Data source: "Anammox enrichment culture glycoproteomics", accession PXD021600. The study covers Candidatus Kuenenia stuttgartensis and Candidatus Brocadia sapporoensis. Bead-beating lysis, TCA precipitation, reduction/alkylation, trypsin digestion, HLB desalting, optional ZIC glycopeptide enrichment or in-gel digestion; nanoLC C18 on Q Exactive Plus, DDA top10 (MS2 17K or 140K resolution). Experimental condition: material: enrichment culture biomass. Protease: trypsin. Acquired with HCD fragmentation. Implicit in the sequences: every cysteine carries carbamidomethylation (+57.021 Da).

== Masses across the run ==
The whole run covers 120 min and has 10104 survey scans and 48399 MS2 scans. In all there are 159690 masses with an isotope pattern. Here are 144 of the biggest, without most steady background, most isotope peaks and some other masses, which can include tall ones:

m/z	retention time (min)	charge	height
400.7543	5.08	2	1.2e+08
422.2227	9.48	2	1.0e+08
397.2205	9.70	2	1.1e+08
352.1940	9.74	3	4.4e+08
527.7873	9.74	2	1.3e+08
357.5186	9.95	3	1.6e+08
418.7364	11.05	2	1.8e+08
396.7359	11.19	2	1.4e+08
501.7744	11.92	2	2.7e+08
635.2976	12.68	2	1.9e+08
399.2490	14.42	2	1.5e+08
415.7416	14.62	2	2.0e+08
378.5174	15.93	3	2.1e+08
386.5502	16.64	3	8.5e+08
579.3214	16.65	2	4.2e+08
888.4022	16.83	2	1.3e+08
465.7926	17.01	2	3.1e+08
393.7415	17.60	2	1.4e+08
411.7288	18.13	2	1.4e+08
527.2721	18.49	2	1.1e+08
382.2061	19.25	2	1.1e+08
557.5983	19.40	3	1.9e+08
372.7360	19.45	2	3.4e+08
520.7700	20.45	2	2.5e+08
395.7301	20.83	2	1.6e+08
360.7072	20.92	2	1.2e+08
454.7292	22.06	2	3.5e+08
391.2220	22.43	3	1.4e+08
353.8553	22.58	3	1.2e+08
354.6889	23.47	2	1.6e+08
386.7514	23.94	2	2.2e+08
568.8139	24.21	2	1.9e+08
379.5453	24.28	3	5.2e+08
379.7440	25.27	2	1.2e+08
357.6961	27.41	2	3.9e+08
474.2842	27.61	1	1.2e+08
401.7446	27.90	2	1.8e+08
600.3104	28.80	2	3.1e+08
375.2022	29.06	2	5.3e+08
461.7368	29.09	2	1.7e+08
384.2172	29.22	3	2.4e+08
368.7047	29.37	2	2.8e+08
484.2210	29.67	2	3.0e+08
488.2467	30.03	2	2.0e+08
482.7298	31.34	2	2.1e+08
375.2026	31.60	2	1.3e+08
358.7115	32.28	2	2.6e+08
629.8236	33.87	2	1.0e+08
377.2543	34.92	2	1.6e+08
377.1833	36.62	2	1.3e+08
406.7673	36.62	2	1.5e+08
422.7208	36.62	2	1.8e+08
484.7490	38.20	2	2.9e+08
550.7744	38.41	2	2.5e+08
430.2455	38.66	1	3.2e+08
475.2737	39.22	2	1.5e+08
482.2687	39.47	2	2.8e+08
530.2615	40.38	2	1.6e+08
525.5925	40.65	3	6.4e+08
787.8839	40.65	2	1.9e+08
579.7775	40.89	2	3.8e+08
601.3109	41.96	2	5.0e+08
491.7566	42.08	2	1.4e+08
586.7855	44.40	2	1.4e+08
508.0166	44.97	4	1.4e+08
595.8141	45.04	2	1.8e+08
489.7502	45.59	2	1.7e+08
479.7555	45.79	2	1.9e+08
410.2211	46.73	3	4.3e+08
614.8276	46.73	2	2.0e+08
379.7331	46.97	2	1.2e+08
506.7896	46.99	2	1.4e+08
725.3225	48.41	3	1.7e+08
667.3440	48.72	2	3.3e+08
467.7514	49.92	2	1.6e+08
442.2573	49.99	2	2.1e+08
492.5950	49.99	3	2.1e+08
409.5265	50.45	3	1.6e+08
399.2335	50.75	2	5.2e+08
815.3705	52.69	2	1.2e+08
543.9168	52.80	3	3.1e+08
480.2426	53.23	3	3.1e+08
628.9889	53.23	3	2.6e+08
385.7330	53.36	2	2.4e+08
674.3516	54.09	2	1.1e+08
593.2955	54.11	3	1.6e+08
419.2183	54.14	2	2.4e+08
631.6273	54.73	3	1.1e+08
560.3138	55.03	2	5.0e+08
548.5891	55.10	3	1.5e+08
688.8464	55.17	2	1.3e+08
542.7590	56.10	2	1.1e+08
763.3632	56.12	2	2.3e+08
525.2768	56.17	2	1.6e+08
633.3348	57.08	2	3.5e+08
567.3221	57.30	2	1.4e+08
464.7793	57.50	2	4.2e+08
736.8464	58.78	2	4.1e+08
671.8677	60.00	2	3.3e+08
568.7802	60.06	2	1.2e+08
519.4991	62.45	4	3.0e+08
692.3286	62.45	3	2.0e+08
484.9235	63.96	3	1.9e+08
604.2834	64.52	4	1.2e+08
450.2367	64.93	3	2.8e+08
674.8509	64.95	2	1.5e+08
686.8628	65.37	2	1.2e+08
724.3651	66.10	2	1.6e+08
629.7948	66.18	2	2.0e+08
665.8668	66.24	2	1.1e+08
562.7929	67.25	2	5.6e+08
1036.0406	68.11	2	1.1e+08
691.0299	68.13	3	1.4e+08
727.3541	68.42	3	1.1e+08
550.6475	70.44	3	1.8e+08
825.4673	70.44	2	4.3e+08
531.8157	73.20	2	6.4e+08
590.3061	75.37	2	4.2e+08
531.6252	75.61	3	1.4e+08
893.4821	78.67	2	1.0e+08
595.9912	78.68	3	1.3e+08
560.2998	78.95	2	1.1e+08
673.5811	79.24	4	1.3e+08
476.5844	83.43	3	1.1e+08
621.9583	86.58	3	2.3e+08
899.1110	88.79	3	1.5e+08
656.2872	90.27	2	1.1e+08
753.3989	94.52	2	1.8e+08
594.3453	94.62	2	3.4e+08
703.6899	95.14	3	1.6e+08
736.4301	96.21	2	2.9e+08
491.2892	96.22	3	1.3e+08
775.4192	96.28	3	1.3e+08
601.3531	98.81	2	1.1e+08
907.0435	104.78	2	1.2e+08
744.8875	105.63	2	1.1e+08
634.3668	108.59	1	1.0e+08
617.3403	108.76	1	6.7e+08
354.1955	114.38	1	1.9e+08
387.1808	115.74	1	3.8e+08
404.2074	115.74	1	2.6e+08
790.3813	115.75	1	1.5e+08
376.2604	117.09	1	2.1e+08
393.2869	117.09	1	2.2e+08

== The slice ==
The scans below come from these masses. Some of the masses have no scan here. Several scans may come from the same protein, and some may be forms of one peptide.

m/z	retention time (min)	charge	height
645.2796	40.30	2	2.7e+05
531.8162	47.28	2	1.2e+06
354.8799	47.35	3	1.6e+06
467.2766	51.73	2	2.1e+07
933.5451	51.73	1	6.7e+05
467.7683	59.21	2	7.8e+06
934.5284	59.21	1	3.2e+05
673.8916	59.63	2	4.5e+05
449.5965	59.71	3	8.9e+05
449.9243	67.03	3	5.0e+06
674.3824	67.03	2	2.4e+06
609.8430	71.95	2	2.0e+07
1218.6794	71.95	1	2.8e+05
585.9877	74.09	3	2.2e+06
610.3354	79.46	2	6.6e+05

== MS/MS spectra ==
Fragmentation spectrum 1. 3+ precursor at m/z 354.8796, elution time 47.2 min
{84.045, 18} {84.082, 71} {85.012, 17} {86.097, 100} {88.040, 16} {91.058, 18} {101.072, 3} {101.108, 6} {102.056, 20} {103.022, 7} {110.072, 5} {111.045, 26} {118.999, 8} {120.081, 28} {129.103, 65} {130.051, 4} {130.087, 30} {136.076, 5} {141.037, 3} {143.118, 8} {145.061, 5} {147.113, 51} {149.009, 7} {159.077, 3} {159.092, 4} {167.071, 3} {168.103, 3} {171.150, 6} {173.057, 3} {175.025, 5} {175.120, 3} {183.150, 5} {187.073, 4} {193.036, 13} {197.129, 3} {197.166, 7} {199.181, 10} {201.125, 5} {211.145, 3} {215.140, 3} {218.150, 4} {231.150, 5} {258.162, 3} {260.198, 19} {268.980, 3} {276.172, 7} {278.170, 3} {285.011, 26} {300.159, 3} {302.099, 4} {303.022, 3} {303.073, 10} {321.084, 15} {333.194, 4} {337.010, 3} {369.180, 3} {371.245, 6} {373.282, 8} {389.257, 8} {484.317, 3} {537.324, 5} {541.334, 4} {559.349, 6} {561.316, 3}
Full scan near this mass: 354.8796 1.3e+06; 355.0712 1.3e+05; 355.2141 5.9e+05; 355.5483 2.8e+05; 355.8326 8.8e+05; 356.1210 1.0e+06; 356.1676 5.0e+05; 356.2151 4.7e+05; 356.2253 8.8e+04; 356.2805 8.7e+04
Putative peptide: KFLN(deam)GELIK (confident, 99%)
Annotation: 147.113 is y(1) +K, 260.198 is y(2) +I, 373.282 is y(3) +L, 559.349 is y(5) +GE, 276.172 is b(2) +KF, 389.257 is b(3) +L, 129.103 is y(1)-H2O, 130.087 is y(1)-NH3, 484.317 is y(4)-H2O, 541.334 is y(5)-H2O, 258.162 is b(2)-H2O, 371.245 is b(3)-H2O, 101.108 is a(1), 300.159 is GEL internal, 302.099 is N(deam)GE internal, 84.045 is immonium E-H2O, 84.082 is immonium K-NH3, 86.097 is immonium L/I, 102.056 is immonium E, 120.081 is immonium F

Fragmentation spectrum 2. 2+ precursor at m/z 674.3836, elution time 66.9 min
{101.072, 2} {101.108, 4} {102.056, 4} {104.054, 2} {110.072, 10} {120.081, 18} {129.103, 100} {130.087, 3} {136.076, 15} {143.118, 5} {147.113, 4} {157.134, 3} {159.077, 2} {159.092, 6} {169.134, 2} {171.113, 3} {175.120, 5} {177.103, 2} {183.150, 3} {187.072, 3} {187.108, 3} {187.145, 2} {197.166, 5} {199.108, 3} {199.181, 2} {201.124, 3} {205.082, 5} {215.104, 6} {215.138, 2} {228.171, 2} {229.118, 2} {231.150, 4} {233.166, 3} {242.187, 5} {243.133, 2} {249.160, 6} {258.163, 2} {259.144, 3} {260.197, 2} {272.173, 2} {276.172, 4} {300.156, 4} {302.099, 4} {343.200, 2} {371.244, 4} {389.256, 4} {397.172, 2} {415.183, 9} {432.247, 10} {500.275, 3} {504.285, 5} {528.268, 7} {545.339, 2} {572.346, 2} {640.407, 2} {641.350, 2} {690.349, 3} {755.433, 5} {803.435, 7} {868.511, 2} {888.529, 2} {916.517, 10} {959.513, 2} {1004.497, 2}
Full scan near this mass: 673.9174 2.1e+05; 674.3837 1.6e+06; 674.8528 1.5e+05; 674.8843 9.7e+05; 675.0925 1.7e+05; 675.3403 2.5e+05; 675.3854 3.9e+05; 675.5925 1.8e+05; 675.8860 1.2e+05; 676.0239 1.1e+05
Against scan 1, the neutral mass is about 285.14 Da heavier. The peaks in common include scan 1's b(2) and b(3). Moved by the same mass: scan 1's y(1) to 432.247 (y(4) here), y(2) to 545.339 (y(5) here).
Putative peptide: KFLN(deam)GELIKVDA (confident, 98%)
Annotation: 205.082 is y(2) +DA, 432.247 is y(4) +KV, 545.339 is y(5) +I, 959.513 is y(9), 276.172 is b(2) +KF, 389.256 is b(3) +L, 504.285 is b(4) +N(deam), 690.349 is b(6) +GE, 803.435 is b(7) +L, 916.517 is b(8) +I, 572.346 is b(10)++ +KV, 187.072 is y(2)-H2O, 640.407 is y(6)-H2O, 258.163 is b(2)-H2O, 259.144 is b(2)-NH3, 371.244 is b(3)-H2O, 101.108 is a(1), 300.156 is GEL internal, 302.099 is N(deam)GE internal, 343.200 is KVD internal, 415.183 is LN(deam)GE internal, 102.056 is immonium E, 120.081 is immonium F

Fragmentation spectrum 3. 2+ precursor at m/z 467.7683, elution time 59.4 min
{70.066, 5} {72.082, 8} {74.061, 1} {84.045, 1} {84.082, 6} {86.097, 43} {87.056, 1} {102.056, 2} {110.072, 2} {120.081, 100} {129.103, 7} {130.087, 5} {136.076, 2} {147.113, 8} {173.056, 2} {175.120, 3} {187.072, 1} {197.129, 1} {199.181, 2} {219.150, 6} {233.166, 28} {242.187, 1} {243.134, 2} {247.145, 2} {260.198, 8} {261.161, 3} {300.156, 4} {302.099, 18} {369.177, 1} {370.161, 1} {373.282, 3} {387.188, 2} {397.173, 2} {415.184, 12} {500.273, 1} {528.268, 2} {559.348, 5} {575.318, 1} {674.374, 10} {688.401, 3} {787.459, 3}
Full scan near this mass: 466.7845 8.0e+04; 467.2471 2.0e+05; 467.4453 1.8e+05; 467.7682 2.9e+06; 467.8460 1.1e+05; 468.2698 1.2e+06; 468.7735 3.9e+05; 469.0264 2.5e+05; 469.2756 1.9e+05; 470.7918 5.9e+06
Relative to scan 1, the neutral mass is about 128.09 Da lighter. The peaks in common include that scan's y(1), y(2), y(3) and y(5). Moved by the same mass: that scan's b(3) to 261.161 (b(2) here).
Putative peptide: FLN(deam)GELIK (confident, 99%)
Annotation: 147.113 is y(1) +K, 260.198 is y(2) +I, 373.282 is y(3) +L, 559.348 is y(5) +GE, 674.374 is y(6) +N(deam), 787.459 is y(7) +L, 261.161 is b(2) +FL, 129.103 is y(1)-H2O, 130.087 is y(1)-NH3, 242.187 is y(2)-H2O, 233.166 is a(2), 173.056 is N(deam)G internal, 187.072 is GE internal, 243.134 is EL internal, 300.156 is GEL internal, 302.099 is N(deam)GE internal, 415.184 is LN(deam)GE internal, 84.045 is immonium E-H2O, 84.082 is immonium K-NH3, 86.097 is immonium L/I, 102.056 is immonium E, 120.081 is immonium F

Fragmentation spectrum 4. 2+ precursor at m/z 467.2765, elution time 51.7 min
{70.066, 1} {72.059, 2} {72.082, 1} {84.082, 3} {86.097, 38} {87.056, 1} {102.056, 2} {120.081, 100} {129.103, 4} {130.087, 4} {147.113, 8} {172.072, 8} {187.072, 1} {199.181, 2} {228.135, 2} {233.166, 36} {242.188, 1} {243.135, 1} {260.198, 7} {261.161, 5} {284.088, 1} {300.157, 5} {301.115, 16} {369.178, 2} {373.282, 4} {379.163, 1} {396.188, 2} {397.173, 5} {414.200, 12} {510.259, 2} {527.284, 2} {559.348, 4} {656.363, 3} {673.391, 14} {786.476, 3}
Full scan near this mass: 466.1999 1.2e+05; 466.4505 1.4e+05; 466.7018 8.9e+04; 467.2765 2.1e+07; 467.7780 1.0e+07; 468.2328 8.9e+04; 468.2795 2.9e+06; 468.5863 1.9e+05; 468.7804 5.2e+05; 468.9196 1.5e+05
Compared with scan 3, this peptide measures about 0.98 Da lighter. Shared peaks include that scan's b(2), y(1), y(2), y(3) and y(5). Moved by the same mass: scan 3's y(6) to 673.391, y(7) to 786.476.
Putative peptide: FLNGELIK (confident, 99%)
Annotation: 147.113 is y(1) +K, 260.198 is y(2) +I, 373.282 is y(3) +L, 559.348 is y(5) +GE, 673.391 is y(6) +N, 786.476 is y(7) +L, 261.161 is b(2) +FL, 129.103 is y(1)-H2O, 130.087 is y(1)-NH3, 242.188 is y(2)-H2O, 656.363 is y(6)-NH3, 233.166 is a(2), 172.072 is NG internal, 187.072 is GE internal, 228.135 is LN internal, 243.135 is EL internal, 300.157 is GEL internal, 301.115 is NGE internal, 414.200 is LNGE internal, 84.082 is immonium K-NH3, 86.097 is immonium L/I, 87.056 is immonium N, 102.056 is immonium E, 120.081 is immonium F

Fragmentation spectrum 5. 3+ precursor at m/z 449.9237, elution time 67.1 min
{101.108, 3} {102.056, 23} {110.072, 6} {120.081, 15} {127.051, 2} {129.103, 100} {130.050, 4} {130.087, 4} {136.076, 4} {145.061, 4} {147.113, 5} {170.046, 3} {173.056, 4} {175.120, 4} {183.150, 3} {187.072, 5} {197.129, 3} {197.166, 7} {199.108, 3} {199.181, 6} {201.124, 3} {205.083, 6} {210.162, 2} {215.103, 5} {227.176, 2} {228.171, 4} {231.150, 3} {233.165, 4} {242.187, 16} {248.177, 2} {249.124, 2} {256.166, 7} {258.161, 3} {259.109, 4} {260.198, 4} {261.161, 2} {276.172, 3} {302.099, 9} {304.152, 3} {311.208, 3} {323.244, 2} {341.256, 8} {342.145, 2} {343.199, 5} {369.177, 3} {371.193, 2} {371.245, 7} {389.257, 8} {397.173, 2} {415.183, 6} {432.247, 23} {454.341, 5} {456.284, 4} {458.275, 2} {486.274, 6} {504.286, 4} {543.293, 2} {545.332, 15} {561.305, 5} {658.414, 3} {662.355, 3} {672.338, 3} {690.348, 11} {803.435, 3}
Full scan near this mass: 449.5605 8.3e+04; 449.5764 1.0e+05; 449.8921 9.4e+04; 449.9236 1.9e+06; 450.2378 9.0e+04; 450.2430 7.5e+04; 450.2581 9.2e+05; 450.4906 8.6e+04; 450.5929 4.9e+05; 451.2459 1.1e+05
The same neutral mass as scan 2, in a different charge state and at about the same time. Shared peaks include scan 2's b(2), b(3), b(4), b(6), b(7), y(2), y(4) and y(5).
Putative peptide: KFLN(deam)GELIKVDA (confident, 99%)
Annotation: 205.083 is y(2) +DA, 304.152 is y(3) +V, 432.247 is y(4) +K, 545.332 is y(5) +I, 658.414 is y(6) +L, 276.172 is b(2) +KF, 389.257 is b(3) +L, 504.286 is b(4) +N(deam), 561.305 is b(5) +G, 690.348 is b(6) +E, 803.435 is b(7) +L, 187.072 is y(2)-H2O, 258.161 is b(2)-H2O, 371.245 is b(3)-H2O, 486.274 is b(4)-H2O, 543.293 is b(5)-H2O, 672.338 is b(6)-H2O, 101.108 is a(1), 248.177 is a(2), 662.355 is a(6), 302.099 is N(deam)GE internal, 341.256 is IKV internal, 343.199 is KVD internal, 415.183 is LN(deam)GE internal, 454.341 is LIKV internal, 456.284 is IKVD internal, 102.056 is immonium E, 120.081 is immonium F

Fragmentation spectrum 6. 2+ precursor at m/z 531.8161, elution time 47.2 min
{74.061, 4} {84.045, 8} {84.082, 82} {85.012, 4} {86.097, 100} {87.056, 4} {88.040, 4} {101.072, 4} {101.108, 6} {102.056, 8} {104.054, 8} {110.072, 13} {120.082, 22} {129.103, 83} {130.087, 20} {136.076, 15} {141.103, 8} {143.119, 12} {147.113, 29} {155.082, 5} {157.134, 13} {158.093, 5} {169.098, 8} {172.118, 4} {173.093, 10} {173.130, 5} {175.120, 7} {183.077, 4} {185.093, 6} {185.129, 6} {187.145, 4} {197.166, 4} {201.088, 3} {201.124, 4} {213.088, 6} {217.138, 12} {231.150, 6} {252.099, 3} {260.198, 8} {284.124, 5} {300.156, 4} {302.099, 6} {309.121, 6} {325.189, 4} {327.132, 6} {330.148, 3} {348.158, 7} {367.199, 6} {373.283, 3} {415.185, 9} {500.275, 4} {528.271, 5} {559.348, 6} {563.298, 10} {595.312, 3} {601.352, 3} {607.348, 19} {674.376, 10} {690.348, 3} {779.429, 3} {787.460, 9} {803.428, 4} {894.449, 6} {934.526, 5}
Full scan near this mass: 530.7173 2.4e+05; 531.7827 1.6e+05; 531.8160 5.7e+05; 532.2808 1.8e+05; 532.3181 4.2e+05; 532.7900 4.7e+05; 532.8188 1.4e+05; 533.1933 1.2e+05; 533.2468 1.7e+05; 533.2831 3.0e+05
Same neutral mass as scan 1, at another charge and at about the same time. Recurring here: scan 1's y(1), y(2), y(3) and y(5).
Putative peptide: KFLN(deam)GELIK (confident, 99%)
Annotation: 147.113 is y(1) +K, 260.198 is y(2) +I, 373.283 is y(3) +L, 559.348 is y(5) +GE, 674.376 is y(6) +N(deam), 787.460 is y(7) +L, 934.526 is y(8) +F, 690.348 is b(6), 803.428 is b(7) +L, 129.103 is y(1)-H2O, 130.087 is y(1)-NH3, 101.108 is a(1), 300.156 is GEL internal, 302.099 is N(deam)GE internal, 415.185 is LN(deam)GE internal, 84.045 is immonium E-H2O, 84.082 is immonium K-NH3, 86.097 is immonium L/I, 102.056 is immonium E, 120.082 is immonium F

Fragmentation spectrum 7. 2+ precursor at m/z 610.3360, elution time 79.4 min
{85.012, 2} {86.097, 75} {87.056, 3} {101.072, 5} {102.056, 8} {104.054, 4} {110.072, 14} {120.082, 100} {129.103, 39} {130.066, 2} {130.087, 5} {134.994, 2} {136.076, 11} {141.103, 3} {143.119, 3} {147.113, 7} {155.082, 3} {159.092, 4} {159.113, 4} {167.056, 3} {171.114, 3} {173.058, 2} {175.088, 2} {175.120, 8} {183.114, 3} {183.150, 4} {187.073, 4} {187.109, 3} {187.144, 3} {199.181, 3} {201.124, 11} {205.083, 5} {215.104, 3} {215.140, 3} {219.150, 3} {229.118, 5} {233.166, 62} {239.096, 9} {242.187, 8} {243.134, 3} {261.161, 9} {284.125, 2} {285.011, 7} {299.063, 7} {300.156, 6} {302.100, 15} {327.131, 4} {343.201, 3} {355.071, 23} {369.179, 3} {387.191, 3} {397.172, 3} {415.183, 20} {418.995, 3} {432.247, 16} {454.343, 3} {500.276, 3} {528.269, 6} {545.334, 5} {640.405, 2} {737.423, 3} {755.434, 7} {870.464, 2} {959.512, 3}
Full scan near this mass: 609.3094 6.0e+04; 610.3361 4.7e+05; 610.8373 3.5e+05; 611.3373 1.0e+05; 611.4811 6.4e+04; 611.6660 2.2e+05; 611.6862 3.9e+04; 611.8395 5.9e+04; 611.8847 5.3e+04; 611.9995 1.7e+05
Putative peptide: FLN(deam)GELIKVDA (unlikely, 30%); or another sequence or form (likely, 70%)
Annotation: 205.083 is y(2) +DA, 432.247 is y(4) +KV, 545.334 is y(5) +I, 959.512 is y(9), 261.161 is b(2) +FL, 187.073 is y(2)-H2O, 640.405 is y(6)-H2O, 233.166 is a(2), 173.058 is N(deam)G internal, 187.109 is VD-CO internal, 201.124 is LN(deam)-CO internal, 215.104 is VD internal, 215.140 is EL-CO internal, 229.118 is LN(deam) internal, 242.187 is IK internal, 243.134 is EL internal, 300.156 is GEL internal, 302.100 is N(deam)GE internal, 343.201 is KVD internal, 415.183 is LN(deam)GE internal, 454.343 is LIKV internal, 86.097 is immonium L/I, 102.056 is immonium E, 120.082 is immonium F

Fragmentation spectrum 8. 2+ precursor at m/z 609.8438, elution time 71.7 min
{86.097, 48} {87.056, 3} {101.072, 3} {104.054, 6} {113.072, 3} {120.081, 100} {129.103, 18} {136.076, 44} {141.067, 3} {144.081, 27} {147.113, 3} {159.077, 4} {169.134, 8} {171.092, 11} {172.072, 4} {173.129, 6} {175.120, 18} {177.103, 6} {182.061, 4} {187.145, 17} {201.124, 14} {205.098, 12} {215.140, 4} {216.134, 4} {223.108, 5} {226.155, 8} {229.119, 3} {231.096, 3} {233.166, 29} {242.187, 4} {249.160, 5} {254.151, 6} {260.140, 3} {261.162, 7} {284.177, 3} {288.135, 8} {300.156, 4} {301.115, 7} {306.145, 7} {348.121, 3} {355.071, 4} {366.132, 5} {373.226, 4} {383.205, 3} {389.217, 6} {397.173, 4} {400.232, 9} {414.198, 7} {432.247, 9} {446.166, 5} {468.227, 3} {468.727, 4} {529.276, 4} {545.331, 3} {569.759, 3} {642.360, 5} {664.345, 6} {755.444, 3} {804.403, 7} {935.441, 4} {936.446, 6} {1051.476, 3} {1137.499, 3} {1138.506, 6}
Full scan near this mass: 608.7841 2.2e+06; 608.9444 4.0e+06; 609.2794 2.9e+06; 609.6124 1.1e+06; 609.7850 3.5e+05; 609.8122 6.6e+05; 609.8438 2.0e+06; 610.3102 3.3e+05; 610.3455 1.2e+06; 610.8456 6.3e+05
Relative to scan 4, this peptide measures about 285.13 Da heavier. Shared peaks include scan 4's b(2). Shifted by that mass: that scan's y(1) to 432.247 (y(4) here), y(2) to 545.331 (y(5) here).
Putative peptide: FLNGELIKVDA (probable, 90%)
Annotation: 432.247 is y(4), 545.331 is y(5) +I, 261.162 is b(2) +FL, 233.166 is a(2), 300.156 is GEL internal, 301.115 is NGE internal, 414.198 is LNGE internal, 86.097 is immonium L/I, 87.056 is immonium N, 120.081 is immonium F

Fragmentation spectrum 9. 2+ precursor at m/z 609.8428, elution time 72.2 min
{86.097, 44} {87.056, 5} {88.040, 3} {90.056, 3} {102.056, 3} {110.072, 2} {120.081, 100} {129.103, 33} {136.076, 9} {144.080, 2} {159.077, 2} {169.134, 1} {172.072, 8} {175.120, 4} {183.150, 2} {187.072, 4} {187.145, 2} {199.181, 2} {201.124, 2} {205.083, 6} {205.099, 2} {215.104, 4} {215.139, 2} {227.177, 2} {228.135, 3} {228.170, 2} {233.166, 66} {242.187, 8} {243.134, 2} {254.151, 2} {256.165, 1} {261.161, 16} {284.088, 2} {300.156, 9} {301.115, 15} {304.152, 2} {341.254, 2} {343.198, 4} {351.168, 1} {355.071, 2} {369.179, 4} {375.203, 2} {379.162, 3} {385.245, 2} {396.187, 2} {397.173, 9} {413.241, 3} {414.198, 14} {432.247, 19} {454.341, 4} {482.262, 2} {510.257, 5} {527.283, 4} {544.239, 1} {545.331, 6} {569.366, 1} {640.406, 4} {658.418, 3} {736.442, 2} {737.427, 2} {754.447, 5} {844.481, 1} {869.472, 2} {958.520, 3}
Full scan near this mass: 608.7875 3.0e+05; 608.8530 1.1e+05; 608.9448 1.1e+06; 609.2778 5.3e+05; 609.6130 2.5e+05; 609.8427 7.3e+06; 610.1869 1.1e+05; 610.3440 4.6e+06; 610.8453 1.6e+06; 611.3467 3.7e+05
The same precursor as scan 8 and at about the same time. Recurring here: scan 8's b(2), y(4) and y(5).
Putative peptide: FLNGELIKVDA (confident, 99%)
Annotation: 90.056 is y(1) +A, 205.083 is y(2) +D, 304.152 is y(3) +V, 432.247 is y(4) +K, 545.331 is y(5) +I, 658.418 is y(6) +L, 844.481 is y(8) +GE, 958.520 is y(9) +N, 261.161 is b(2) +FL, 375.203 is b(3) +N, 187.072 is y(2)-H2O, 640.406 is y(6)-H2O, 544.239 is b(5)-NH3, 233.166 is a(2), 172.072 is NG internal, 199.181 is LI-CO internal, 215.104 is VD internal, 215.139 is EL-CO internal, 227.177 is LI internal, 228.135 is LN internal, 228.170 is KV internal, 242.187 is IK internal, 243.134 is EL internal, 300.156 is GEL internal, 301.115 is NGE internal, 341.254 is IKV internal, 343.198 is KVD internal, 413.241 is GELI internal, 414.198 is LNGE internal, 454.341 is LIKV internal, 86.097 is immonium L/I, 87.056 is immonium N, 88.040 is immonium D, 102.056 is immonium E, 120.081 is immonium F

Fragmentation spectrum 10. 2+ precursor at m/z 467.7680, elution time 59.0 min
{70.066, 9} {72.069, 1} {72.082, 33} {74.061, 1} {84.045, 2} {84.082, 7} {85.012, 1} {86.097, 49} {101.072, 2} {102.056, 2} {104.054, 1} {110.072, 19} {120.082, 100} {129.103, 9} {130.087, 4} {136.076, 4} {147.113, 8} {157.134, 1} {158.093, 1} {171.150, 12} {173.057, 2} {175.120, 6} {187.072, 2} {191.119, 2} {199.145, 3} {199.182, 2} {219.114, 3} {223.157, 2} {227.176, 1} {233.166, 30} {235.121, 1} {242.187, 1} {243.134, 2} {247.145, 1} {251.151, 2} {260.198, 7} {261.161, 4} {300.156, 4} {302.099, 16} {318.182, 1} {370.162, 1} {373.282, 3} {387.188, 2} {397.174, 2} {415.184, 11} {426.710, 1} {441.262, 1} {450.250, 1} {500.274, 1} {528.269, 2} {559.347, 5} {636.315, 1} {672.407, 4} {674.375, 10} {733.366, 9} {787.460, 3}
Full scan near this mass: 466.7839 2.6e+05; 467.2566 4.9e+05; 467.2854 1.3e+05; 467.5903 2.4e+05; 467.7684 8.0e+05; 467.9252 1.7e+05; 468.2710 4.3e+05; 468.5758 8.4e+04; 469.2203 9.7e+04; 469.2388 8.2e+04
The same precursor as scan 3 and at about the same time. The peaks in common include that scan's b(2), y(1), y(2), y(3), y(5), y(6) and y(7).
Putative peptide: FLN(deam)GELIK (probable, 90%)
Annotation: 147.113 is y(1) +K, 260.198 is y(2) +I, 373.282 is y(3) +L, 559.347 is y(5) +GE, 674.375 is y(6) +N(deam), 787.460 is y(7) +L, 261.161 is b(2) +FL, 129.103 is y(1)-H2O, 130.087 is y(1)-NH3, 242.187 is y(2)-H2O, 233.166 is a(2), 173.057 is N(deam)G internal, 187.072 is GE internal, 199.182 is LI-CO internal, 227.176 is LI internal, 243.134 is EL internal, 300.156 is GEL internal, 302.099 is N(deam)GE internal, 415.184 is LN(deam)GE internal, 84.045 is immonium E-H2O, 84.082 is immonium K-NH3, 86.097 is immonium L/I, 102.056 is immonium E, 120.082 is immonium F

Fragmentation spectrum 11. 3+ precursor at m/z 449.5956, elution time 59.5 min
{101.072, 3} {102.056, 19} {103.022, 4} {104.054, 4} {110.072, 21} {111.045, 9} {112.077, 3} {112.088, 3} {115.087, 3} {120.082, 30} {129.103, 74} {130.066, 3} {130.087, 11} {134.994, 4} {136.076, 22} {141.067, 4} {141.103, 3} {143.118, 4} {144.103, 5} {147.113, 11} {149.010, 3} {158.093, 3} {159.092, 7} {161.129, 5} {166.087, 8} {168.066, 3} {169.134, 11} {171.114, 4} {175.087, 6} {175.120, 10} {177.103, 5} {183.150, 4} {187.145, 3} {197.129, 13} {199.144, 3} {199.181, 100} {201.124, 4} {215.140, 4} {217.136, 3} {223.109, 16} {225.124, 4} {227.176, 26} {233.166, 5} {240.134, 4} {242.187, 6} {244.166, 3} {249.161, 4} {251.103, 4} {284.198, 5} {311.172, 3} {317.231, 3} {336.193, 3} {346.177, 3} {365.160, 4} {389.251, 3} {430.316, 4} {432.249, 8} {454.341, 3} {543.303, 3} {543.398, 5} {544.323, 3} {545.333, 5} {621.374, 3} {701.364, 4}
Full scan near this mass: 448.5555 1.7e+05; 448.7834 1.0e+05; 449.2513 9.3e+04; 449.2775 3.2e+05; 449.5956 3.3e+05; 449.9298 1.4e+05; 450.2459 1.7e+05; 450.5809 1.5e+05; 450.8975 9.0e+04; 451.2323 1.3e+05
Compared with scan 5, this peptide measures about 0.98 Da lighter. Recurring here: scan 5's b(3), y(4) and y(5).
Putative peptide: KFLNGELIKVDA (probable, 90%)
Annotation: 432.249 is y(4), 545.333 is y(5) +I, 389.251 is b(3) +KFL, 102.056 is immonium E, 120.082 is immonium F

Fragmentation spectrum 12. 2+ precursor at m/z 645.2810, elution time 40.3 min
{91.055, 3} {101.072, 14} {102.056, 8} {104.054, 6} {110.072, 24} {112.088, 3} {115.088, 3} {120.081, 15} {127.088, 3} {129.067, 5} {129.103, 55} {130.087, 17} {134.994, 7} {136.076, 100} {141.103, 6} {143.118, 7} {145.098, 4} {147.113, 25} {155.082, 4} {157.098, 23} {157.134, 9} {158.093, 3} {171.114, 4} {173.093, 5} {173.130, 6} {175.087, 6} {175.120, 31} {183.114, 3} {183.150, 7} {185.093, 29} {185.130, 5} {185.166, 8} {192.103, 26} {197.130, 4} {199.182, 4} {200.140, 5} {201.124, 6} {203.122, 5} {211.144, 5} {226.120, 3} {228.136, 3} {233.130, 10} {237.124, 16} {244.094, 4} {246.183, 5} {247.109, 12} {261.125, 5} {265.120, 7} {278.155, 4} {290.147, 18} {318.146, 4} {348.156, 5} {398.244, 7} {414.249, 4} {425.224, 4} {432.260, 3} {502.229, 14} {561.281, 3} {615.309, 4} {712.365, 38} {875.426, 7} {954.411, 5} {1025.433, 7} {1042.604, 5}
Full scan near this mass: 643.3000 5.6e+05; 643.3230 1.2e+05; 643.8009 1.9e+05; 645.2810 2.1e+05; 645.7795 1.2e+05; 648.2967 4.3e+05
Putative peptide: YTAGNENDFMK (confident, 99%)
Annotation: 147.113 is y(1) +K, 278.155 is y(2) +M, 425.224 is y(3) +F, 954.411 is y(8), 1025.433 is y(9) +A, 265.120 is b(2) +YT, 129.103 is y(1)-H2O, 130.087 is y(1)-NH3, 261.125 is y(2)-NH3, 247.109 is b(2)-H2O, 318.146 is b(3)-H2O, 237.124 is a(2), 102.056 is immonium E, 104.054 is immonium M, 120.081 is immonium F, 136.076 is immonium Y

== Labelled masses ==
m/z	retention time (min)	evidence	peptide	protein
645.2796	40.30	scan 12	YTAGNENDFMK	narG
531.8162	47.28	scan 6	KFLN(deam)GELIK	narG
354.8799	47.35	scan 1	KFLN(deam)GELIK	narG
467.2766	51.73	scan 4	FLNGELIK	narG
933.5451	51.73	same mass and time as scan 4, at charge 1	FLNGELIK	narG
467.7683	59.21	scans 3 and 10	FLN(deam)GELIK	narG
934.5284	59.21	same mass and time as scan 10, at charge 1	FLN(deam)GELIK	narG
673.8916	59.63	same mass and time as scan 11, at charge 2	KFLNGELIKVDA	narG
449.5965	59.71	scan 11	KFLNGELIKVDA	narG
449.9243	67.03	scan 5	KFLN(deam)GELIKVDA	narG
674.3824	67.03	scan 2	KFLN(deam)GELIKVDA	narG
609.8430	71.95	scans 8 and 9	FLNGELIKVDA	narG
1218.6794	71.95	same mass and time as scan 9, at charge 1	FLNGELIKVDA	narG
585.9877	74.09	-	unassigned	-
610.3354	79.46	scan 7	FLN(deam)GELIKVDA (only a guess)	narG, if the peptide is right

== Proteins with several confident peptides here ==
- Scans 1, 2, 3, 4, 5, 6, 8, 9, 10, 11 and 12: 5 peptides of Nitrite oxidoreductase subunit A (narG, Q1PZD8, Kuenenia stuttgartiensis). These scans cover residues 1126-1148 of its 1148 residues. Scan 7 may belong here too.